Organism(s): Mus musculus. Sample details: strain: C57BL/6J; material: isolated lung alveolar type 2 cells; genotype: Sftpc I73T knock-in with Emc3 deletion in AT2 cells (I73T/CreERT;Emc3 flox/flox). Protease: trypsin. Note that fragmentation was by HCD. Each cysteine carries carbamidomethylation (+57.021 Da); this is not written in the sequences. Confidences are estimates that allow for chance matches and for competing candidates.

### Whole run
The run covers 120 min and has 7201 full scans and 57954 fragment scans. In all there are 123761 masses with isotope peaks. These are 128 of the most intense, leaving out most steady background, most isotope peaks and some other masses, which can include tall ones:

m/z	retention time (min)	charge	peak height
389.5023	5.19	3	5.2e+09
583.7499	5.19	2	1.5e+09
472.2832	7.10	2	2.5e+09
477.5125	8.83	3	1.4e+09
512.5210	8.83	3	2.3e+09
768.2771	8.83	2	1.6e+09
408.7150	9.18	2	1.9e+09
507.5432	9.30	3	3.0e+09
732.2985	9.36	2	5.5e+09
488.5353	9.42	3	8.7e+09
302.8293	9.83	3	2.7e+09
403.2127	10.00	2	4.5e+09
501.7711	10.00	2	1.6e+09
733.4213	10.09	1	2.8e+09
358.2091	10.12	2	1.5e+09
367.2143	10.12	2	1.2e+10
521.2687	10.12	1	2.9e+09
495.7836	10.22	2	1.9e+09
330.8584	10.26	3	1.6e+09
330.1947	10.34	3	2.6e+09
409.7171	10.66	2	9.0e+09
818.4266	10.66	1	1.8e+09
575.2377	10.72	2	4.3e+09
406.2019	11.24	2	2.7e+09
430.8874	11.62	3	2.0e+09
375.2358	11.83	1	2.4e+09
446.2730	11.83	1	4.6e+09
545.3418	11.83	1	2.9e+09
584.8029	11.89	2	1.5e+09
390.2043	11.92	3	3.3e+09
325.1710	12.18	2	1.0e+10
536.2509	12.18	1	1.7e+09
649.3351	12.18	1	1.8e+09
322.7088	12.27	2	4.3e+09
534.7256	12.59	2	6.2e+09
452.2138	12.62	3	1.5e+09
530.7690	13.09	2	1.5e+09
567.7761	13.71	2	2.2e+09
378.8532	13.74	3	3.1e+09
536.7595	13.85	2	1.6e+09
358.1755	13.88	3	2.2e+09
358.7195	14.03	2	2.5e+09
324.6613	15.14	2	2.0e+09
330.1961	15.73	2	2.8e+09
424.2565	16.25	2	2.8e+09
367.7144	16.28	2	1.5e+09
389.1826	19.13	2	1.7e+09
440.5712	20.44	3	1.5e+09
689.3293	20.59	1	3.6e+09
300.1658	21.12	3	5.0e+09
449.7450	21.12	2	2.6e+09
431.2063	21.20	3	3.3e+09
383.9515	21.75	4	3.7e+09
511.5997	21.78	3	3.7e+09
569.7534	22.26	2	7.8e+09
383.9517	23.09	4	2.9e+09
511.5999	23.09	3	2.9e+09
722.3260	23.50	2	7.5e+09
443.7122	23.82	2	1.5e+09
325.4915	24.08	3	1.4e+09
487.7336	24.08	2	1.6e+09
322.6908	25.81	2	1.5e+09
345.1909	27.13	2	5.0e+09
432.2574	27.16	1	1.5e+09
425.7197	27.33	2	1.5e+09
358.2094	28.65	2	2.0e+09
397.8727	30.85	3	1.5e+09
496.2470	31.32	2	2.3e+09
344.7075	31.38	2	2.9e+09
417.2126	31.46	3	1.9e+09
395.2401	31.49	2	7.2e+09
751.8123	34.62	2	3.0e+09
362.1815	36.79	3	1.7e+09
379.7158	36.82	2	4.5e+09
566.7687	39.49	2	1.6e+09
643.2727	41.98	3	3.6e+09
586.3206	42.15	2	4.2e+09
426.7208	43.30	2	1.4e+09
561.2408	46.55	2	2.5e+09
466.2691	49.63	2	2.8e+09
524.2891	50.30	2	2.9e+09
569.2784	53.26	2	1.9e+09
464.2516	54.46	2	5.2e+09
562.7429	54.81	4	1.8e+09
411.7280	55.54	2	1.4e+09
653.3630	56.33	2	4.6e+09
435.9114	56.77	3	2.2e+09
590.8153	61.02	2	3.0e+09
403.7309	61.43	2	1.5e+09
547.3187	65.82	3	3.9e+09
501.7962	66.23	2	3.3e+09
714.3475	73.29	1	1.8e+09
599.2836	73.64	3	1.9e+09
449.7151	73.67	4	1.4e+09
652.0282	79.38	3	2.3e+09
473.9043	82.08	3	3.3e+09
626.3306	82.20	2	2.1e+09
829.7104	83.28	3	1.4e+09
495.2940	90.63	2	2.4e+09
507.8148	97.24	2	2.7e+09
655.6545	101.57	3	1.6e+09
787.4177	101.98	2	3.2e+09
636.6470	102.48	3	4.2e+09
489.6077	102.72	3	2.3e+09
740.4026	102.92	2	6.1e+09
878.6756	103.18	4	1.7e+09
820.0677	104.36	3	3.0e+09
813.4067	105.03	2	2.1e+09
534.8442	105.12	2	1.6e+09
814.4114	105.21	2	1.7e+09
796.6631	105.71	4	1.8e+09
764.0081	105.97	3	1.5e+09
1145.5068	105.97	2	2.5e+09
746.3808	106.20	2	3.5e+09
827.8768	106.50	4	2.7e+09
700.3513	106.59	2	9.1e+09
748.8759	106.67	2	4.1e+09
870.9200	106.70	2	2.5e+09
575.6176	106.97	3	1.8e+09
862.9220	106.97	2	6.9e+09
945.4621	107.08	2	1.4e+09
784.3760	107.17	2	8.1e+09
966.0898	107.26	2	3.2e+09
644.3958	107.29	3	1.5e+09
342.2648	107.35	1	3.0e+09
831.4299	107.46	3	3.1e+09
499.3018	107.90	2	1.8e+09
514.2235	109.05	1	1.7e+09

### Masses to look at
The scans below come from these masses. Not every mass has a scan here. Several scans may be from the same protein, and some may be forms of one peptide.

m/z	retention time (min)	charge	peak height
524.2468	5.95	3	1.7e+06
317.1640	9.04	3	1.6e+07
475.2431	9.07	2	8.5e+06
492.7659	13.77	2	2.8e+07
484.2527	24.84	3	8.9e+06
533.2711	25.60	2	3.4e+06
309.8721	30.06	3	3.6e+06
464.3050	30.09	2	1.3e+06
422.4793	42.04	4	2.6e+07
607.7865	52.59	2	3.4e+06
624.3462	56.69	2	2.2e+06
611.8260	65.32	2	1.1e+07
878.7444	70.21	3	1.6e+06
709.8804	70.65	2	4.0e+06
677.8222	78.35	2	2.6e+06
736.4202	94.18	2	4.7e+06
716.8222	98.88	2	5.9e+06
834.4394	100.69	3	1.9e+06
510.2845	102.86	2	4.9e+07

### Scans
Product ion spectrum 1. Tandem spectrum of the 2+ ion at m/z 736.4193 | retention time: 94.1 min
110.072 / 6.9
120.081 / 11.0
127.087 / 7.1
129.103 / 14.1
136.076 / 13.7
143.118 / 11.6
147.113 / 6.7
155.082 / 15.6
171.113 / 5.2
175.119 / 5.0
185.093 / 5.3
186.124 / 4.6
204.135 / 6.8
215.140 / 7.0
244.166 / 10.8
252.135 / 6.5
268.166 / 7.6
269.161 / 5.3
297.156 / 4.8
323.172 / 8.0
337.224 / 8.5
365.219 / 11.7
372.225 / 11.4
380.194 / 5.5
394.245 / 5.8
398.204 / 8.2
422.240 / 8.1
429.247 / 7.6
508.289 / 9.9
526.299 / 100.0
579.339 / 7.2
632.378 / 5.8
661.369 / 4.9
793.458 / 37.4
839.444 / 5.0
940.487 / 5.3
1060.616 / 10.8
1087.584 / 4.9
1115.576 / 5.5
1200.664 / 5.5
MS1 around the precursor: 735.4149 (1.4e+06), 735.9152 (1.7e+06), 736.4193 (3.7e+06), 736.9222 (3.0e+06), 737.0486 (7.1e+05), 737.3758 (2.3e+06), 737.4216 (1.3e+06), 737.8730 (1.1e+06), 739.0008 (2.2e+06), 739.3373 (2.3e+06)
Proposed peptides:
* GLSGPPGLPGIPGPAGK (prob. 99%)
What each peak is:
110.072 / 6.9 (none)
120.081 / 11.0 (none)
127.087 / 7.1 (internal GP-CO)
129.103 / 14.1 (y1-H2O)
136.076 / 13.7 (none)
143.118 / 11.6 (a2)
147.113 / 6.7 (y1)
155.082 / 15.6 (internal GP)
171.113 / 5.2 (b2)
175.119 / 5.0 (none)
185.093 / 5.3 (none)
186.124 / 4.6 (y2-H2O)
204.135 / 6.8 (y2)
215.140 / 7.0 (none)
244.166 / 10.8 (none)
252.135 / 6.5 (internal GPP)
268.166 / 7.6 (internal PGL)
269.161 / 5.3 (none)
297.156 / 4.8 (b4-H2O)
323.172 / 8.0 (internal PGPA)
337.224 / 8.5 (none)
365.219 / 11.7 (internal PPGL)
372.225 / 11.4 (y4)
380.194 / 5.5 (internal PGPAG)
394.245 / 5.8 (none)
398.204 / 8.2 (none)
422.240 / 8.1 (internal PGLPG)
429.247 / 7.6 (y5)
508.289 / 9.9 (none)
526.299 / 100.0 (y6)
579.339 / 7.2 (y13(2+))
632.378 / 5.8 (none)
661.369 / 4.9 (b8-H2O)
793.458 / 37.4 (y9)
839.444 / 5.0 (none)
940.487 / 5.3 (none)
1060.616 / 10.8 (y12)
1087.584 / 4.9 (none)
1115.576 / 5.5 (none)
1200.664 / 5.5 (none)

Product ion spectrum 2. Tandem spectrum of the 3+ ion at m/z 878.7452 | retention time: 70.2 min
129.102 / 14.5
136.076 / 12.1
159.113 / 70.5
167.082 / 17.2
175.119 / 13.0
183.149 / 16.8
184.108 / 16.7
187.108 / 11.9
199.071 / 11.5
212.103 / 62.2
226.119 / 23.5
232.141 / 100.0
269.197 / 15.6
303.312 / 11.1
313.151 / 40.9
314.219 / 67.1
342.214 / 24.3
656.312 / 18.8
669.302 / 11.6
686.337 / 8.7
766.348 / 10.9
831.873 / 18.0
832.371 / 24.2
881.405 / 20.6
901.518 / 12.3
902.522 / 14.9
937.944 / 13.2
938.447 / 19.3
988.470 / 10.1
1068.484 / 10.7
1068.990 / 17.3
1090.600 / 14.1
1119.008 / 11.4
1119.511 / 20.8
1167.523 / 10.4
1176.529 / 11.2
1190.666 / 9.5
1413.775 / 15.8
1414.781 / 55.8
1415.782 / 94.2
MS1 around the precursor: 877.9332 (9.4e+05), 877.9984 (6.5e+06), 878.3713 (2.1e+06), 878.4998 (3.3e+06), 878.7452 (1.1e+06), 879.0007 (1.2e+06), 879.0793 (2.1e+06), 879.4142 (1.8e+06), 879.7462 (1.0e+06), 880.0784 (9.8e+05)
Proposed peptides:
* SVPNTCTLVMCSPTENGLP(ox)GRDGR (prob. 85%)
* something else (prob. 15%)
What each peak is:
129.102 / 14.5 (none)
136.076 / 12.1 (none)
159.113 / 70.5 (a2)
167.082 / 17.2 (none)
175.119 / 13.0 (y1)
183.149 / 16.8 (none)
184.108 / 16.7 (none)
187.108 / 11.9 (b2)
199.071 / 11.5 (none)
212.103 / 62.2 (none)
226.119 / 23.5 (none)
232.141 / 100.0 (y2)
269.197 / 15.6 (none)
303.312 / 11.1 (none)
313.151 / 40.9 (internal PNT)
314.219 / 67.1 (none)
342.214 / 24.3 (none)
656.312 / 18.8 (y6-NH3)
669.302 / 11.6 (none)
686.337 / 8.7 (y13(2+))
766.348 / 10.9 (y14(2+))
831.873 / 18.0 (y15(2+))
832.371 / 24.2 (y15(2+) M+1)
881.405 / 20.6 (y16(2+))
901.518 / 12.3 (none)
902.522 / 14.9 (none)
937.944 / 13.2 (y17(2+))
938.447 / 19.3 (y17(2+) M+1)
988.470 / 10.1 (y18(2+))
1068.484 / 10.7 (y19(2+))
1068.990 / 17.3 (y19(2+) M+1)
1090.600 / 14.1 (none)
1119.008 / 11.4 (y20(2+))
1119.511 / 20.8 (y20(2+) M+1)
1167.523 / 10.4 (y21-NH3(2+))
1176.529 / 11.2 (none)
1190.666 / 9.5 (none)
1413.775 / 15.8 (none)
1414.781 / 55.8 (none)
1415.782 / 94.2 (none)

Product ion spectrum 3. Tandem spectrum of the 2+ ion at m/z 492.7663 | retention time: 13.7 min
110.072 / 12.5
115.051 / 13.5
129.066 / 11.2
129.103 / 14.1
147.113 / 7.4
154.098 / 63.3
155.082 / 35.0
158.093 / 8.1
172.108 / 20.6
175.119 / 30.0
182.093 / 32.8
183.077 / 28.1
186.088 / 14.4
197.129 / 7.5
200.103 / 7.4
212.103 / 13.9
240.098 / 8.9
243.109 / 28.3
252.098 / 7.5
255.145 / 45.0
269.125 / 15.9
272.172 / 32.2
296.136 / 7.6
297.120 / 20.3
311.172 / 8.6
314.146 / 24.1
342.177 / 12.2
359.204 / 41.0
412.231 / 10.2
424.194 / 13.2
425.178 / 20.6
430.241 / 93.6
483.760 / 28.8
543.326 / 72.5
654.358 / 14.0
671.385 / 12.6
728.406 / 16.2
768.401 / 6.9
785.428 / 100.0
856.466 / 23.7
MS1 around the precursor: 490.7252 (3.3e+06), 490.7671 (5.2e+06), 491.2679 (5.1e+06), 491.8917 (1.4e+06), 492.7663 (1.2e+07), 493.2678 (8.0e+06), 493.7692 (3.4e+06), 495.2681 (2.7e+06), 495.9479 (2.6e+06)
Proposed peptides:
* QAGGQLASPR (prob. 99%)
What each peak is:
110.072 / 12.5 (none)
115.051 / 13.5 (internal GG)
129.066 / 11.2 (internal AG)
129.103 / 14.1 (none)
147.113 / 7.4 (none)
154.098 / 63.3 (none)
155.082 / 35.0 (none)
158.093 / 8.1 (y1-NH3)
172.108 / 20.6 (a2)
175.119 / 30.0 (y1)
182.093 / 32.8 (b2-H2O)
183.077 / 28.1 (b2-NH3)
186.088 / 14.4 (internal GQ)
197.129 / 7.5 (none)
200.103 / 7.4 (b2)
212.103 / 13.9 (none)
240.098 / 8.9 (b3-NH3)
243.109 / 28.3 (internal GGQ)
252.098 / 7.5 (none)
255.145 / 45.0 (y2-NH3)
269.125 / 15.9 (none)
272.172 / 32.2 (y2)
296.136 / 7.6 (b4-H2O)
297.120 / 20.3 (b4-NH3)
311.172 / 8.6 (none)
314.146 / 24.1 (b4)
342.177 / 12.2 (y3-NH3)
359.204 / 41.0 (y3)
412.231 / 10.2 (y4-H2O)
424.194 / 13.2 (b5-H2O)
425.178 / 20.6 (b5-NH3)
430.241 / 93.6 (y4)
483.760 / 28.8 (precursor-H2O(2+))
543.326 / 72.5 (y5)
654.358 / 14.0 (y6-NH3)
671.385 / 12.6 (y6)
728.406 / 16.2 (y7)
768.401 / 6.9 (y8-NH3)
785.428 / 100.0 (y8)
856.466 / 23.7 (y9)

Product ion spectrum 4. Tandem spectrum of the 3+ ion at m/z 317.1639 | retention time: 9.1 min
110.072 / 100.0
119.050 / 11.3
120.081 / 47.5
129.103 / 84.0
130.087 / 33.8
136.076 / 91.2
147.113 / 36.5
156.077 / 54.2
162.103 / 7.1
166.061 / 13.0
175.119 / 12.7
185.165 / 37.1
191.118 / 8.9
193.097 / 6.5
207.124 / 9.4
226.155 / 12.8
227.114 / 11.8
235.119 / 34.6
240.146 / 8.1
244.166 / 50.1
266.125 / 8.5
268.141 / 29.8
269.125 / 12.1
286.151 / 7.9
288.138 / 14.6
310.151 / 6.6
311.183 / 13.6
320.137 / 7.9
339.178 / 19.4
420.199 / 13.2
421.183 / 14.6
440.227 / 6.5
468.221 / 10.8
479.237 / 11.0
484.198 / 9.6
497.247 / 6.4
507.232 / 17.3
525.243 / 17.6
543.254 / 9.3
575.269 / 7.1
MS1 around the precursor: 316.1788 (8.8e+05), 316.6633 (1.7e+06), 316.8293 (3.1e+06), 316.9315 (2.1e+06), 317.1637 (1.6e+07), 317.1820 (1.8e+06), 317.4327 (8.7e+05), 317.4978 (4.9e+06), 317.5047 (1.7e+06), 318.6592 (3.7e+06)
Proposed peptides:
* ERAEGYPK (prob. 99%)
What each peak is:
110.072 / 100.0 (none)
119.050 / 11.3 (none)
120.081 / 47.5 (none)
129.103 / 84.0 (y1-H2O)
130.087 / 33.8 (y1-NH3)
136.076 / 91.2 (Imm-Y)
147.113 / 36.5 (y1)
156.077 / 54.2 (none)
162.103 / 7.1 (none)
166.061 / 13.0 (none)
175.119 / 12.7 (none)
185.165 / 37.1 (none)
191.118 / 8.9 (none)
193.097 / 6.5 (none)
207.124 / 9.4 (none)
226.155 / 12.8 (y2-H2O)
227.114 / 11.8 (none)
235.119 / 34.6 (none)
240.146 / 8.1 (none)
244.166 / 50.1 (y2)
266.125 / 8.5 (none)
268.141 / 29.8 (b2-H2O)
269.125 / 12.1 (b2-NH3)
286.151 / 7.9 (b2)
288.138 / 14.6 (none)
310.151 / 6.6 (none)
311.183 / 13.6 (none)
320.137 / 7.9 (none)
339.178 / 19.4 (b3-H2O)
420.199 / 13.2 (none)
421.183 / 14.6 (none)
440.227 / 6.5 (none)
468.221 / 10.8 (b4-H2O)
479.237 / 11.0 (none)
484.198 / 9.6 (none)
497.247 / 6.4 (none)
507.232 / 17.3 (none)
525.243 / 17.6 (b5-H2O)
543.254 / 9.3 (b5)
575.269 / 7.1 (none)

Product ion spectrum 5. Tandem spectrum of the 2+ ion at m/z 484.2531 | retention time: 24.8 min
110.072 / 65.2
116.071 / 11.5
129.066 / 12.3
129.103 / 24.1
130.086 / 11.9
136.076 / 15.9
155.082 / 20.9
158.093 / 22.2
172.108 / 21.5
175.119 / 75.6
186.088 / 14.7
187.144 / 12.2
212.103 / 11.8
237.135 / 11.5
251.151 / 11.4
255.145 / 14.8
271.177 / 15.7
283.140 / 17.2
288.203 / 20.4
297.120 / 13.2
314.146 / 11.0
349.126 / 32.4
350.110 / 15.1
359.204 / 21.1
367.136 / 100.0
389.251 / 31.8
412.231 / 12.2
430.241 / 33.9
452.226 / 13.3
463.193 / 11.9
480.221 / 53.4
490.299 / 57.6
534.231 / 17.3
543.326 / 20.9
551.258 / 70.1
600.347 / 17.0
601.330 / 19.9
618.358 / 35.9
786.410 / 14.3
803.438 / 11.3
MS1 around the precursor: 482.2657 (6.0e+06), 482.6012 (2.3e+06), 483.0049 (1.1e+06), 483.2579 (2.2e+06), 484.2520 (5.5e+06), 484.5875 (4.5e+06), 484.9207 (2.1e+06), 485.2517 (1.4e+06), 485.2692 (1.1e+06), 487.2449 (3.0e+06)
Compared with scan 3, the neutral mass is about 17.03 Da lighter. The peaks in common include that scan's y1, y3, y4 and y5. Shifted by that mass: scan 3's b4 to 297.12.
Proposed peptides:
* (pyro)-QAGGQLASPR (prob. 99%)
What each peak is:
110.072 / 65.2 (none)
116.071 / 11.5 (none)
129.066 / 12.3 (none)
129.103 / 24.1 (none)
130.086 / 11.9 (none)
136.076 / 15.9 (none)
155.082 / 20.9 (a2)
158.093 / 22.2 (y1-NH3)
172.108 / 21.5 (none)
175.119 / 75.6 (y1)
186.088 / 14.7 (internal AGG)
187.144 / 12.2 (none)
212.103 / 11.8 (a3)
237.135 / 11.5 (none)
251.151 / 11.4 (none)
255.145 / 14.8 (y2-NH3)
271.177 / 15.7 (none)
283.140 / 17.2 (none)
288.203 / 20.4 (none)
297.120 / 13.2 (b4)
314.146 / 11.0 (internal AGGQ)
349.126 / 32.4 (none)
350.110 / 15.1 (none)
359.204 / 21.1 (y3)
367.136 / 100.0 (none)
389.251 / 31.8 (none)
412.231 / 12.2 (y4-H2O)
430.241 / 33.9 (y4)
452.226 / 13.3 (none)
463.193 / 11.9 (none)
480.221 / 53.4 (none)
490.299 / 57.6 (none)
534.231 / 17.3 (none)
543.326 / 20.9 (y5)
551.258 / 70.1 (none)
600.347 / 17.0 (none)
601.330 / 19.9 (none)
618.358 / 35.9 (none)
786.410 / 14.3 (none)
803.438 / 11.3 (none)
Apparently also in the isolation window: DNHLAPGQQTTLR [z=3] - y2 288.20, b3 367.14, y3 389.25, b4 480.22, y4 490.30, b5 551.26, y5 618.36, y7 803.44

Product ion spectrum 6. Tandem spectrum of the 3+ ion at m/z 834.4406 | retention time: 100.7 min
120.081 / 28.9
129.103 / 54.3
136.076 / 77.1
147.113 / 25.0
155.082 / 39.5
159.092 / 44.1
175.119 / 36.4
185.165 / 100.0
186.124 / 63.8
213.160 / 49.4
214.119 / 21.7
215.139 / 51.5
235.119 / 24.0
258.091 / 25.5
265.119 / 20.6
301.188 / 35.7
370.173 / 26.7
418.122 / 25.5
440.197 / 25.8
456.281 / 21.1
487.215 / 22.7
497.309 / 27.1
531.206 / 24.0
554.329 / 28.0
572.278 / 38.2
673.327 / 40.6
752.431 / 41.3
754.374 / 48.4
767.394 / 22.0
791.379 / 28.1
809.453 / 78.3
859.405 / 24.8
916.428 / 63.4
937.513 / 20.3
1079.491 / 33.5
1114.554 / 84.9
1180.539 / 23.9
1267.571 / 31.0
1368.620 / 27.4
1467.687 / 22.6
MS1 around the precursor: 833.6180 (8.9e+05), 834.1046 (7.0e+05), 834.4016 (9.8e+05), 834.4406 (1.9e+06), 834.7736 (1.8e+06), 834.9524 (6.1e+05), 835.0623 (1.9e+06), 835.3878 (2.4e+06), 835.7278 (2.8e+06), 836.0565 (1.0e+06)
Proposed peptides:
* GEKGDPGLPGPMGLSGLQGPTGPVGPK isolated at M+1 (prob. 90%)
What each peak is:
120.081 / 28.9 (none)
129.103 / 54.3 (y1-H2O)
136.076 / 77.1 (none)
147.113 / 25.0 (y1)
155.082 / 39.5 (none)
159.092 / 44.1 (none)
175.119 / 36.4 (none)
185.165 / 100.0 (none)
186.124 / 63.8 (none)
213.160 / 49.4 (none)
214.119 / 21.7 (none)
215.139 / 51.5 (none)
235.119 / 24.0 (none)
258.091 / 25.5 (none)
265.119 / 20.6 (none)
301.188 / 35.7 (y3)
370.173 / 26.7 (none)
418.122 / 25.5 (none)
440.197 / 25.8 (internal PGPMG)
456.281 / 21.1 (none)
487.215 / 22.7 (b5)
497.309 / 27.1 (y5)
531.206 / 24.0 (none)
554.329 / 28.0 (y6)
572.278 / 38.2 (none)
673.327 / 40.6 (none)
752.431 / 41.3 (y8)
754.374 / 48.4 (b8)
767.394 / 22.0 (none)
791.379 / 28.1 (none)
809.453 / 78.3 (y9)
859.405 / 24.8 (none)
916.428 / 63.4 (none)
937.513 / 20.3 (y10)
1079.491 / 33.5 (none)
1114.554 / 84.9 (none)
1180.539 / 23.9 (none)
1267.571 / 31.0 (none)
1368.620 / 27.4 (none)
1467.687 / 22.6 (none)

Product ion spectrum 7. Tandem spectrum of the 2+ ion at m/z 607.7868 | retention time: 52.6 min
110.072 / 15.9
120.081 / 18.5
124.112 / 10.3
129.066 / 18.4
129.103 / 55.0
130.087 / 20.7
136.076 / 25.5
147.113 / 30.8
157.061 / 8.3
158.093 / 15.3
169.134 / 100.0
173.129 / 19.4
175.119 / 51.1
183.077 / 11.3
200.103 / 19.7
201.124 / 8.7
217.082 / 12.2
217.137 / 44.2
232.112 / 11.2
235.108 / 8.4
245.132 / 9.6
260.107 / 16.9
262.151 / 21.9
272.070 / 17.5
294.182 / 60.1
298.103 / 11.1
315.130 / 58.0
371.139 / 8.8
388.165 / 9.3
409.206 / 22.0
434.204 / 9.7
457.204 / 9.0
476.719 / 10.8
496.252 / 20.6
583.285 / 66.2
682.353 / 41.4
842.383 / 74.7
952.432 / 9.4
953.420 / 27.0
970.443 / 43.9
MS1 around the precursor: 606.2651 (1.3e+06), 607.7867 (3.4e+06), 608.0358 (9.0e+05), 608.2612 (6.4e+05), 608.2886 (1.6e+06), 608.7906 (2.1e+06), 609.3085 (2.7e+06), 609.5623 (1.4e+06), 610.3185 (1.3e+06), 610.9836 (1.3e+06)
Proposed peptides:
* LMQCVSSFSR (prob. 99%)
What each peak is:
110.072 / 15.9 (none)
120.081 / 18.5 (Imm-F)
124.112 / 10.3 (none)
129.066 / 18.4 (none)
129.103 / 55.0 (none)
130.087 / 20.7 (none)
136.076 / 25.5 (none)
147.113 / 30.8 (none)
157.061 / 8.3 (none)
158.093 / 15.3 (y1-NH3)
169.134 / 100.0 (none)
173.129 / 19.4 (none)
175.119 / 51.1 (y1)
183.077 / 11.3 (none)
200.103 / 19.7 (none)
201.124 / 8.7 (none)
217.082 / 12.2 (none)
217.137 / 44.2 (a2)
232.112 / 11.2 (internal MQ-CO)
235.108 / 8.4 (internal SF)
245.132 / 9.6 (b2)
260.107 / 16.9 (internal MQ)
262.151 / 21.9 (y2)
272.070 / 17.5 (none)
294.182 / 60.1 (none)
298.103 / 11.1 (none)
315.130 / 58.0 (none)
371.139 / 8.8 (none)
388.165 / 9.3 (internal QCV)
409.206 / 22.0 (none)
434.204 / 9.7 (none)
457.204 / 9.0 (none)
476.719 / 10.8 (y8-H2O(2+))
496.252 / 20.6 (y4)
583.285 / 66.2 (y5)
682.353 / 41.4 (y6)
842.383 / 74.7 (y7)
952.432 / 9.4 (y8-H2O)
953.420 / 27.0 (b8)
970.443 / 43.9 (y8)

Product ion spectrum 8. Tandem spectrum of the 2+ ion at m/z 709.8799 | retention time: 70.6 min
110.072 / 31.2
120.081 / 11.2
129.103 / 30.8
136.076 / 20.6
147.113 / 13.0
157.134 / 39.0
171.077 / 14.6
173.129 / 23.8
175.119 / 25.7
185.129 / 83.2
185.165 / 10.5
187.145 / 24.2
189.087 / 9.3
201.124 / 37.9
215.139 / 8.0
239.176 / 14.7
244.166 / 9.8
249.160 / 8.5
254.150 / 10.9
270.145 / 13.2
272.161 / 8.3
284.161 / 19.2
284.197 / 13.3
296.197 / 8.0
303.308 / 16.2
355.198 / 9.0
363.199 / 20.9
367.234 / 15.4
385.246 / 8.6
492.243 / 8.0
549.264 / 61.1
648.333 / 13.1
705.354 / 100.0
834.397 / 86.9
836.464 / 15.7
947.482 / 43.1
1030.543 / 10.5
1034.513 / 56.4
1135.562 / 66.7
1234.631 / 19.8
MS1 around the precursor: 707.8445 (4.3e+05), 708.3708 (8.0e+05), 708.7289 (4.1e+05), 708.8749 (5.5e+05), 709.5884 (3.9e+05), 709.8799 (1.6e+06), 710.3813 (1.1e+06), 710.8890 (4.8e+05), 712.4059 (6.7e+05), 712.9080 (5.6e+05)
Proposed peptides:
* LAVTSLEGVGESTR (prob. 99%)
What each peak is:
110.072 / 31.2 (none)
120.081 / 11.2 (none)
129.103 / 30.8 (none)
136.076 / 20.6 (none)
147.113 / 13.0 (none)
157.134 / 39.0 (a2)
171.077 / 14.6 (internal TS-H2O)
173.129 / 23.8 (internal VT-CO)
175.119 / 25.7 (y1)
185.129 / 83.2 (b2)
185.165 / 10.5 (none)
187.145 / 24.2 (none)
189.087 / 9.3 (internal TS)
201.124 / 37.9 (internal VT)
215.139 / 8.0 (none)
239.176 / 14.7 (none)
244.166 / 9.8 (none)
249.160 / 8.5 (none)
254.150 / 10.9 (internal AVT-H2O)
270.145 / 13.2 (none)
272.161 / 8.3 (internal AVT)
284.161 / 19.2 (none)
284.197 / 13.3 (b3)
296.197 / 8.0 (none)
303.308 / 16.2 (none)
355.198 / 9.0 (none)
363.199 / 20.9 (y3)
367.234 / 15.4 (b4-H2O)
385.246 / 8.6 (b4)
492.243 / 8.0 (y4)
549.264 / 61.1 (y5)
648.333 / 13.1 (y6)
705.354 / 100.0 (y7)
834.397 / 86.9 (y8)
836.464 / 15.7 (none)
947.482 / 43.1 (y9)
1030.543 / 10.5 (none)
1034.513 / 56.4 (y10)
1135.562 / 66.7 (y11)
1234.631 / 19.8 (y12)

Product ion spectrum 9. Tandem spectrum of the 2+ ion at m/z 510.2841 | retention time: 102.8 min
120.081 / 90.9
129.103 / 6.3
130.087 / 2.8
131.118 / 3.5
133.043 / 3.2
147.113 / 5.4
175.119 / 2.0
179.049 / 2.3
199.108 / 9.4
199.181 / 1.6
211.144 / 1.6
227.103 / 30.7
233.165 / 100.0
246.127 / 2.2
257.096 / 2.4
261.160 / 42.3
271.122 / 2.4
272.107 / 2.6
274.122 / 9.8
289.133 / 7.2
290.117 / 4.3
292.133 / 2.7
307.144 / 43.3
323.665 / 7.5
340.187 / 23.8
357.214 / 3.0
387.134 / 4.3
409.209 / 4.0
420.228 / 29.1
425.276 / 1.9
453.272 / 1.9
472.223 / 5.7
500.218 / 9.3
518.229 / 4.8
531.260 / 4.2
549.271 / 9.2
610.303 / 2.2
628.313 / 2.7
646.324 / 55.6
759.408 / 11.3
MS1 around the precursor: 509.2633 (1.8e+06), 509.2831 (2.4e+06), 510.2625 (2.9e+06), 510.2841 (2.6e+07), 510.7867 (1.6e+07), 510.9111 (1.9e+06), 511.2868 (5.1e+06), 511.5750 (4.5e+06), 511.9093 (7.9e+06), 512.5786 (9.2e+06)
Proposed peptides:
* FLIPELCK (prob. 99%)
What each peak is:
120.081 / 90.9 (Imm-F)
129.103 / 6.3 (y1-H2O)
130.087 / 2.8 (y1-NH3)
131.118 / 3.5 (none)
133.043 / 3.2 (Imm-C(cam))
147.113 / 5.4 (y1)
175.119 / 2.0 (none)
179.049 / 2.3 (none)
199.108 / 9.4 (internal PE-CO)
199.181 / 1.6 (none)
211.144 / 1.6 (internal IP)
227.103 / 30.7 (internal PE)
233.165 / 100.0 (a2)
246.127 / 2.2 (internal LC-CO)
257.096 / 2.4 (none)
261.160 / 42.3 (b2)
271.122 / 2.4 (none)
272.107 / 2.6 (none)
274.122 / 9.8 (internal LC)
289.133 / 7.2 (y2-H2O)
290.117 / 4.3 (y2-NH3)
292.133 / 2.7 (none)
307.144 / 43.3 (y2)
323.665 / 7.5 (y5(2+))
340.187 / 23.8 (internal IPE)
357.214 / 3.0 (none)
387.134 / 4.3 (none)
409.209 / 4.0 (none)
420.228 / 29.1 (y3)
425.276 / 1.9 (none)
453.272 / 1.9 (internal LIPE)
472.223 / 5.7 (none)
500.218 / 9.3 (internal PELC)
518.229 / 4.8 (none)
531.260 / 4.2 (y4-H2O)
549.271 / 9.2 (y4)
610.303 / 2.2 (none)
628.313 / 2.7 (y5-H2O)
646.324 / 55.6 (y5)
759.408 / 11.3 (y6)

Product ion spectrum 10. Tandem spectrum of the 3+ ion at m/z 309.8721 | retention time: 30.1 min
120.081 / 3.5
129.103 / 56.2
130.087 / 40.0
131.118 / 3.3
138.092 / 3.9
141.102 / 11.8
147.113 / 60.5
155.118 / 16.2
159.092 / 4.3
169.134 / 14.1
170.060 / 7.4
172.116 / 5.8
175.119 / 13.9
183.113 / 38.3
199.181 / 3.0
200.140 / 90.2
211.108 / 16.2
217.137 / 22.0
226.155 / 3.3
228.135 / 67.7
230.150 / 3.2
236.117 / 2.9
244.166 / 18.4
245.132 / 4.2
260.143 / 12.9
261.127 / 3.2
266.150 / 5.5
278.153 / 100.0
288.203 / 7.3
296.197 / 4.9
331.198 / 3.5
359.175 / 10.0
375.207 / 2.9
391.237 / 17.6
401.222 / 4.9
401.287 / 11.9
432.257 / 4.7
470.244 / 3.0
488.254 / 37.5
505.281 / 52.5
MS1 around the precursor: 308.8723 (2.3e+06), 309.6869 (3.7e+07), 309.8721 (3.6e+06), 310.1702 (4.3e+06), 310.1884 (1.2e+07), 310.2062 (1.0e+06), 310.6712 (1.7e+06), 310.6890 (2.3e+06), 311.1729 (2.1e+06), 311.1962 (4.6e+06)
Proposed peptides:
* TKTPVLIR (prob. 90%)
What each peak is:
120.081 / 3.5 (none)
129.103 / 56.2 (none)
130.087 / 40.0 (none)
131.118 / 3.3 (none)
138.092 / 3.9 (none)
141.102 / 11.8 (none)
147.113 / 60.5 (none)
155.118 / 16.2 (none)
159.092 / 4.3 (none)
169.134 / 14.1 (none)
170.060 / 7.4 (none)
172.116 / 5.8 (none)
175.119 / 13.9 (y1)
183.113 / 38.3 (none)
199.181 / 3.0 (none)
200.140 / 90.2 (none)
211.108 / 16.2 (none)
217.137 / 22.0 (none)
226.155 / 3.3 (none)
228.135 / 67.7 (none)
230.150 / 3.2 (b2)
236.117 / 2.9 (none)
244.166 / 18.4 (none)
245.132 / 4.2 (none)
260.143 / 12.9 (none)
261.127 / 3.2 (none)
266.150 / 5.5 (none)
278.153 / 100.0 (none)
288.203 / 7.3 (y2)
296.197 / 4.9 (none)
331.198 / 3.5 (b3)
359.175 / 10.0 (none)
375.207 / 2.9 (none)
391.237 / 17.6 (none)
401.222 / 4.9 (none)
401.287 / 11.9 (y3)
432.257 / 4.7 (none)
470.244 / 3.0 (none)
488.254 / 37.5 (none)
505.281 / 52.5 (none)

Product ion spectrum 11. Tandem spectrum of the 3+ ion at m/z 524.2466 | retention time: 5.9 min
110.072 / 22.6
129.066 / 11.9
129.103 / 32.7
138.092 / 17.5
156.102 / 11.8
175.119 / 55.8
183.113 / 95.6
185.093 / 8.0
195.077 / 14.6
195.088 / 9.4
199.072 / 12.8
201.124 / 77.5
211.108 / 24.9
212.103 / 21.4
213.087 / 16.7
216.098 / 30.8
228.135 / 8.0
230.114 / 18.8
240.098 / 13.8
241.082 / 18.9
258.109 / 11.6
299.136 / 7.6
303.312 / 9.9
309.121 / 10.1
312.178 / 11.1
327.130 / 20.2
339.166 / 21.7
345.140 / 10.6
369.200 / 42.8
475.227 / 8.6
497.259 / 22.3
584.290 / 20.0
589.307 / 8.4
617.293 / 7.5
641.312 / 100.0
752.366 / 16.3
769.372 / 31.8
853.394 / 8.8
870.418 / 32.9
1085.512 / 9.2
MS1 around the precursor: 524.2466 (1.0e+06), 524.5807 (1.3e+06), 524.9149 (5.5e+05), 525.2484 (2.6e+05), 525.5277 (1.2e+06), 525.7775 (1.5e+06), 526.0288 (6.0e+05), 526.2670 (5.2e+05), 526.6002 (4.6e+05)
Proposed peptides:
* EVQESQTQGSQGHR (prob. 95%)
What each peak is:
110.072 / 22.6 (Imm-H)
129.066 / 11.9 (none)
129.103 / 32.7 (none)
138.092 / 17.5 (none)
156.102 / 11.8 (none)
175.119 / 55.8 (y1)
183.113 / 95.6 (none)
185.093 / 8.0 (none)
195.077 / 14.6 (none)
195.088 / 9.4 (internal GH)
199.072 / 12.8 (none)
201.124 / 77.5 (a2)
211.108 / 24.9 (b2-H2O)
212.103 / 21.4 (internal QT-H2O)
213.087 / 16.7 (none)
216.098 / 30.8 (internal SQ)
228.135 / 8.0 (internal VQ)
230.114 / 18.8 (internal QT)
240.098 / 13.8 (internal QE-H2O)
241.082 / 18.9 (none)
258.109 / 11.6 (internal QE)
299.136 / 7.6 (none)
303.312 / 9.9 (none)
309.121 / 10.1 (none)
312.178 / 11.1 (y2)
327.130 / 20.2 (internal QES-H2O)
339.166 / 21.7 (b3-H2O)
345.140 / 10.6 (internal QES)
369.200 / 42.8 (y3)
475.227 / 8.6 (none)
497.259 / 22.3 (y4)
584.290 / 20.0 (y5)
589.307 / 8.4 (none)
617.293 / 7.5 (none)
641.312 / 100.0 (y6)
752.366 / 16.3 (none)
769.372 / 31.8 (y7)
853.394 / 8.8 (y8-NH3)
870.418 / 32.9 (y8)
1085.512 / 9.2 (y10)

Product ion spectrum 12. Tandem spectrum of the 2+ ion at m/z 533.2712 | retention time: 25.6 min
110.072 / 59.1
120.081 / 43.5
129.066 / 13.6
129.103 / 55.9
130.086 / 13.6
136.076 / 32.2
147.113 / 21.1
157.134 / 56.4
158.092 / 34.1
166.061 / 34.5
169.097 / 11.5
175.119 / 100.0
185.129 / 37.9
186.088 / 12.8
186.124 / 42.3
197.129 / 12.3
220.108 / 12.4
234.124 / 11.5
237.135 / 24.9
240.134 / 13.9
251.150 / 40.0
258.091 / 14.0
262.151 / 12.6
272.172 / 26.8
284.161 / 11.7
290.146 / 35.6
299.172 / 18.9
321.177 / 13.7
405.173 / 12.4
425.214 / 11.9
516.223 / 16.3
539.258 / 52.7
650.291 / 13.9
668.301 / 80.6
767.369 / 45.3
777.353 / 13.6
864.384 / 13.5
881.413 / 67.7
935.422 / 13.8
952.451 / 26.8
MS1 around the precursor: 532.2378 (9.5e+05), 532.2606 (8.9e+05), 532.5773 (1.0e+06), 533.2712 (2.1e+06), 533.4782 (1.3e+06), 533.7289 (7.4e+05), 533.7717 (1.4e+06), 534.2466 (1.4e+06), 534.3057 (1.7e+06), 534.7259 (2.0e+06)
Proposed peptides:
* LANVENYSR (prob. 99%)
What each peak is:
110.072 / 59.1 (none)
120.081 / 43.5 (none)
129.066 / 13.6 (none)
129.103 / 55.9 (none)
130.086 / 13.6 (none)
136.076 / 32.2 (Imm-Y)
147.113 / 21.1 (none)
157.134 / 56.4 (a2)
158.092 / 34.1 (y1-NH3)
166.061 / 34.5 (none)
169.097 / 11.5 (none)
175.119 / 100.0 (y1)
185.129 / 37.9 (b2)
186.088 / 12.8 (internal AN)
186.124 / 42.3 (none)
197.129 / 12.3 (none)
220.108 / 12.4 (none)
234.124 / 11.5 (none)
237.135 / 24.9 (none)
240.134 / 13.9 (none)
251.150 / 40.0 (none)
258.091 / 14.0 (none)
262.151 / 12.6 (y2)
272.172 / 26.8 (none)
284.161 / 11.7 (none)
290.146 / 35.6 (none)
299.172 / 18.9 (b3)
321.177 / 13.7 (none)
405.173 / 12.4 (none)
425.214 / 11.9 (y3)
516.223 / 16.3 (none)
539.258 / 52.7 (y4)
650.291 / 13.9 (y5-H2O)
668.301 / 80.6 (y5)
767.369 / 45.3 (y6)
777.353 / 13.6 (none)
864.384 / 13.5 (y7-NH3)
881.413 / 67.7 (y7)
935.422 / 13.8 (y8-NH3)
952.451 / 26.8 (y8)

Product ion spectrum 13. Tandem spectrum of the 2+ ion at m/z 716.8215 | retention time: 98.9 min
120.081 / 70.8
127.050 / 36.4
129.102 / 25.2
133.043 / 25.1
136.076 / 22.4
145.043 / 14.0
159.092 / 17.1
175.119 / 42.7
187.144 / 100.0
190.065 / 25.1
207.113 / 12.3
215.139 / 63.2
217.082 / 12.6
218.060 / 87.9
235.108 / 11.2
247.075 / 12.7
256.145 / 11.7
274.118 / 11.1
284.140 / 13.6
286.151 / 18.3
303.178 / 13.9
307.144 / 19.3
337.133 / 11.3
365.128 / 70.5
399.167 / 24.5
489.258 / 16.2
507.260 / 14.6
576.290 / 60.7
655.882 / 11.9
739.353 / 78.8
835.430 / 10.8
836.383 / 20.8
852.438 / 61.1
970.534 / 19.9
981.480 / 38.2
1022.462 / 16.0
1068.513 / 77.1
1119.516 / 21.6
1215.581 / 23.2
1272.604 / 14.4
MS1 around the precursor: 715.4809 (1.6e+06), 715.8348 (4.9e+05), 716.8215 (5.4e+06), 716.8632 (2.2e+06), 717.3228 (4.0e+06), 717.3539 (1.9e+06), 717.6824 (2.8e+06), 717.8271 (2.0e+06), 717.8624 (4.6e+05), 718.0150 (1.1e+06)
Proposed peptides:
* CGFSELYSWQR (prob. 99%)
What each peak is:
120.081 / 70.8 (Imm-F)
127.050 / 36.4 (none)
129.102 / 25.2 (none)
133.043 / 25.1 (a1)
136.076 / 22.4 (Imm-Y)
145.043 / 14.0 (none)
159.092 / 17.1 (Imm-W)
175.119 / 42.7 (y1)
187.144 / 100.0 (none)
190.065 / 25.1 (a2)
207.113 / 12.3 (internal FS-CO)
215.139 / 63.2 (none)
217.082 / 12.6 (internal SE)
218.060 / 87.9 (b2)
235.108 / 11.2 (internal FS)
247.075 / 12.7 (none)
256.145 / 11.7 (none)
274.118 / 11.1 (internal SW)
284.140 / 13.6 (none)
286.151 / 18.3 (y2-NH3)
303.178 / 13.9 (y2)
307.144 / 19.3 (none)
337.133 / 11.3 (a3)
365.128 / 70.5 (b3)
399.167 / 24.5 (none)
489.258 / 16.2 (y3)
507.260 / 14.6 (none)
576.290 / 60.7 (y4)
655.882 / 11.9 (none)
739.353 / 78.8 (y5)
835.430 / 10.8 (none)
836.383 / 20.8 (none)
852.438 / 61.1 (y6)
970.534 / 19.9 (none)
981.480 / 38.2 (y7)
1022.462 / 16.0 (none)
1068.513 / 77.1 (y8)
1119.516 / 21.6 (none)
1215.581 / 23.2 (y9)
1272.604 / 14.4 (y10)
Apparently also in the isolation window: TIVPWDVDTVCK [z=2] - b2 215.14, y2 307.14, y4 507.26, y7 836.38, y8 1022.46, y9 1119.52

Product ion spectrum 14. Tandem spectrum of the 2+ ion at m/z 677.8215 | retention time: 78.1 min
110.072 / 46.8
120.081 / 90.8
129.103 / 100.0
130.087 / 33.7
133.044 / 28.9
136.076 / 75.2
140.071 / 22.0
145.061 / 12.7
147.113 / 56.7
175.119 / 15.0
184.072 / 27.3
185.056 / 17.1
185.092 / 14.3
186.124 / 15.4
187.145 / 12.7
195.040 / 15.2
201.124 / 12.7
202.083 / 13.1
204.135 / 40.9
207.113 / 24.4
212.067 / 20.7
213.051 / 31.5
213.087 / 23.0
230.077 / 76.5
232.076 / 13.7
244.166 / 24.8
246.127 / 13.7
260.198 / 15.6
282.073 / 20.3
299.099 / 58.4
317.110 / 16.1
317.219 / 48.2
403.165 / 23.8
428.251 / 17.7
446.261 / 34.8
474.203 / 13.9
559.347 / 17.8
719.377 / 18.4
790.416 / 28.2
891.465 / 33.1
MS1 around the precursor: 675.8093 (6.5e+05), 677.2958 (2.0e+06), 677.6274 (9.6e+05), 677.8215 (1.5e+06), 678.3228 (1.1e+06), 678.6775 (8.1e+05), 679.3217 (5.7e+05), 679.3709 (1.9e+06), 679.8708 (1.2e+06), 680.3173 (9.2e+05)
Proposed peptides:
* NDSFTACIELGK (prob. 99%)
What each peak is:
110.072 / 46.8 (none)
120.081 / 90.8 (Imm-F)
129.103 / 100.0 (y1-H2O)
130.087 / 33.7 (y1-NH3)
133.044 / 28.9 (Imm-C(cam))
136.076 / 75.2 (none)
140.071 / 22.0 (none)
145.061 / 12.7 (none)
147.113 / 56.7 (y1)
175.119 / 15.0 (none)
184.072 / 27.3 (none)
185.056 / 17.1 (none)
185.092 / 14.3 (none)
186.124 / 15.4 (y2-H2O)
187.145 / 12.7 (none)
195.040 / 15.2 (none)
201.124 / 12.7 (none)
202.083 / 13.1 (a2)
204.135 / 40.9 (y2)
207.113 / 24.4 (none)
212.067 / 20.7 (b2-H2O)
213.051 / 31.5 (b2-NH3)
213.087 / 23.0 (none)
230.077 / 76.5 (b2)
232.076 / 13.7 (internal AC)
244.166 / 24.8 (none)
246.127 / 13.7 (none)
260.198 / 15.6 (none)
282.073 / 20.3 (none)
299.099 / 58.4 (b3-H2O)
317.110 / 16.1 (b3)
317.219 / 48.2 (y3)
403.165 / 23.8 (internal CIE)
428.251 / 17.7 (y4-H2O)
446.261 / 34.8 (y4)
474.203 / 13.9 (internal ACIE)
559.347 / 17.8 (y5)
719.377 / 18.4 (y6)
790.416 / 28.2 (y7)
891.465 / 33.1 (y8)

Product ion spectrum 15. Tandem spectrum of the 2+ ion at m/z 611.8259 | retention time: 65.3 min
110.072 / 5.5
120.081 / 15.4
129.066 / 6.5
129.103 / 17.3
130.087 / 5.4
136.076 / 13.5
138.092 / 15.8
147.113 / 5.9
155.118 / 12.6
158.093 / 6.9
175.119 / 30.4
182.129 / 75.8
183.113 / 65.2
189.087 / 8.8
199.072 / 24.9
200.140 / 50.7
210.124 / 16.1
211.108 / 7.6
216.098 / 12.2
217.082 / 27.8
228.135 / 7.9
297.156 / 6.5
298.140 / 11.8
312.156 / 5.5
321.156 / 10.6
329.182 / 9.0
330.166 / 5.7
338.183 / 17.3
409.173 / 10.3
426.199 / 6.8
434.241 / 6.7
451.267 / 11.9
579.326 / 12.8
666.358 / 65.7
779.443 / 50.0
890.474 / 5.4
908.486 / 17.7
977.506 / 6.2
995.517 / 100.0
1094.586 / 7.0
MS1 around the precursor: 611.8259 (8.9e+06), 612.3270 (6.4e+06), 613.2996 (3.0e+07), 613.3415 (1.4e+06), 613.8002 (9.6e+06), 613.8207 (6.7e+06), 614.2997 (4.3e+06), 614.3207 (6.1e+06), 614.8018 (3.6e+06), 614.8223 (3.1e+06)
Proposed peptides:
* QVSELSQLYR (prob. 99%)
What each peak is:
110.072 / 5.5 (none)
120.081 / 15.4 (none)
129.066 / 6.5 (none)
129.103 / 17.3 (none)
130.087 / 5.4 (none)
136.076 / 13.5 (Imm-Y)
138.092 / 15.8 (none)
147.113 / 5.9 (none)
155.118 / 12.6 (none)
158.093 / 6.9 (y1-NH3)
175.119 / 30.4 (y1)
182.129 / 75.8 (none)
183.113 / 65.2 (none)
189.087 / 8.8 (internal SE-CO)
199.072 / 24.9 (internal SE-H2O)
200.140 / 50.7 (a2)
210.124 / 16.1 (b2-H2O)
211.108 / 7.6 (b2-NH3)
216.098 / 12.2 (internal SQ)
217.082 / 27.8 (internal SE)
228.135 / 7.9 (b2)
297.156 / 6.5 (b3-H2O)
298.140 / 11.8 (b3-NH3)
312.156 / 5.5 (internal SEL-H2O)
321.156 / 10.6 (y2-NH3)
329.182 / 9.0 (internal LSQ)
330.166 / 5.7 (internal SEL)
338.183 / 17.3 (y2)
409.173 / 10.3 (none)
426.199 / 6.8 (b4-H2O)
434.241 / 6.7 (y3-NH3)
451.267 / 11.9 (y3)
579.326 / 12.8 (y4)
666.358 / 65.7 (y5)
779.443 / 50.0 (y6)
890.474 / 5.4 (y7-H2O)
908.486 / 17.7 (y7)
977.506 / 6.2 (y8-H2O)
995.517 / 100.0 (y8)
1094.586 / 7.0 (y9)

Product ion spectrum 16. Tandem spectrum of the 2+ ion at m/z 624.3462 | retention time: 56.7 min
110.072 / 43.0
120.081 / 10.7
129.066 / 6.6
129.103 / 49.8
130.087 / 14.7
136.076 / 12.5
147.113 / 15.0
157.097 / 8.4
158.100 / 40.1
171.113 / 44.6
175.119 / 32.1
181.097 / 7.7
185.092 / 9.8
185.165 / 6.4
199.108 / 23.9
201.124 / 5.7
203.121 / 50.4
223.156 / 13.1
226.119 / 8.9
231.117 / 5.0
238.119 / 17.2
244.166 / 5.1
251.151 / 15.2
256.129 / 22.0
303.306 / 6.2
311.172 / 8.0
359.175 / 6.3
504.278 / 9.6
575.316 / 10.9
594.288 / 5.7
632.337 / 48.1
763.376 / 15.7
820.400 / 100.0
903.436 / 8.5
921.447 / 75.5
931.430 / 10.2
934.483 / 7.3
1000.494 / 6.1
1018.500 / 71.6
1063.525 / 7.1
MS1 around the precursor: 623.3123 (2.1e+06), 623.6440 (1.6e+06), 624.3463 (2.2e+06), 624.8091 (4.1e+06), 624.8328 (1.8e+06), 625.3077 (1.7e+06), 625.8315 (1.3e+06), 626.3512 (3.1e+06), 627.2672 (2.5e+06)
Proposed peptides: no reliable match
Seems to contain ions of: MVPTGMGASLER [z=2] - y1 175.12, b2 231.12, y4 504.28, y5 575.32, y6 632.34, y7 763.38, y8 820.40, y9 921.45, y10 1018.50

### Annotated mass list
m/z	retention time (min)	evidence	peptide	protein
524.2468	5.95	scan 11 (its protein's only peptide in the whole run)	EVQESQTQGSQGHR	Arhgap31 (rests on one peptide)
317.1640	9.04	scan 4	ERAEGYPK	Naga
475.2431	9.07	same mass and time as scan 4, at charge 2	ERAEGYPK	Naga
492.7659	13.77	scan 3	QAGGQLASPR	Sftpd
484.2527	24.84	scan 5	(pyro)-QAGGQLASPR	Sftpd
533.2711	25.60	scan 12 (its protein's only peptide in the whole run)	LANVENYSR	Nbeal1 (rests on one peptide)
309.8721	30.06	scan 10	TKTPVLIR	Iars2
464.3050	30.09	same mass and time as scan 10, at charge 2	TKTPVLIR	Iars2
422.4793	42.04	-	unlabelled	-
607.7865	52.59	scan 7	LMQCVSSFSR	Exoc2
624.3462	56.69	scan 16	unlabelled	-
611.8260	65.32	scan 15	QVSELSQLYR	Rai14
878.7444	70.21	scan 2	SVPNTCTLVMCSPTENGLP(ox)GRDGR	Sftpd
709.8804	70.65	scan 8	LAVTSLEGVGESTR	Fdxr
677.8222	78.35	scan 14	NDSFTACIELGK	Sptbn1
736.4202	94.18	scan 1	GLSGPPGLPGIPGPAGK	Sftpd
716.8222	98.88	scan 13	CGFSELYSWQR	Iars2
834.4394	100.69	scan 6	GEKGDPGLPGPMGLSGLQGPTGPVGPK isolated at M+1	Sftpd
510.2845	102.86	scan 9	FLIPELCK	Apip

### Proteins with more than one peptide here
- Scans 1, 2, 3, 5 and 6: 4 peptides of Pulmonary surfactant-associated protein D (Sftpd, P50404). These scans cover residues 29-52, 60-86, 102-118 and 282-291 of its 374 residues.
- Scans 10 and 13: 2 peptides of Isoleucine--tRNA ligase, mitochondrial (Iars2, Q8BIJ6). These scans cover residues 91-101 and 469-476 of its 1012 residues.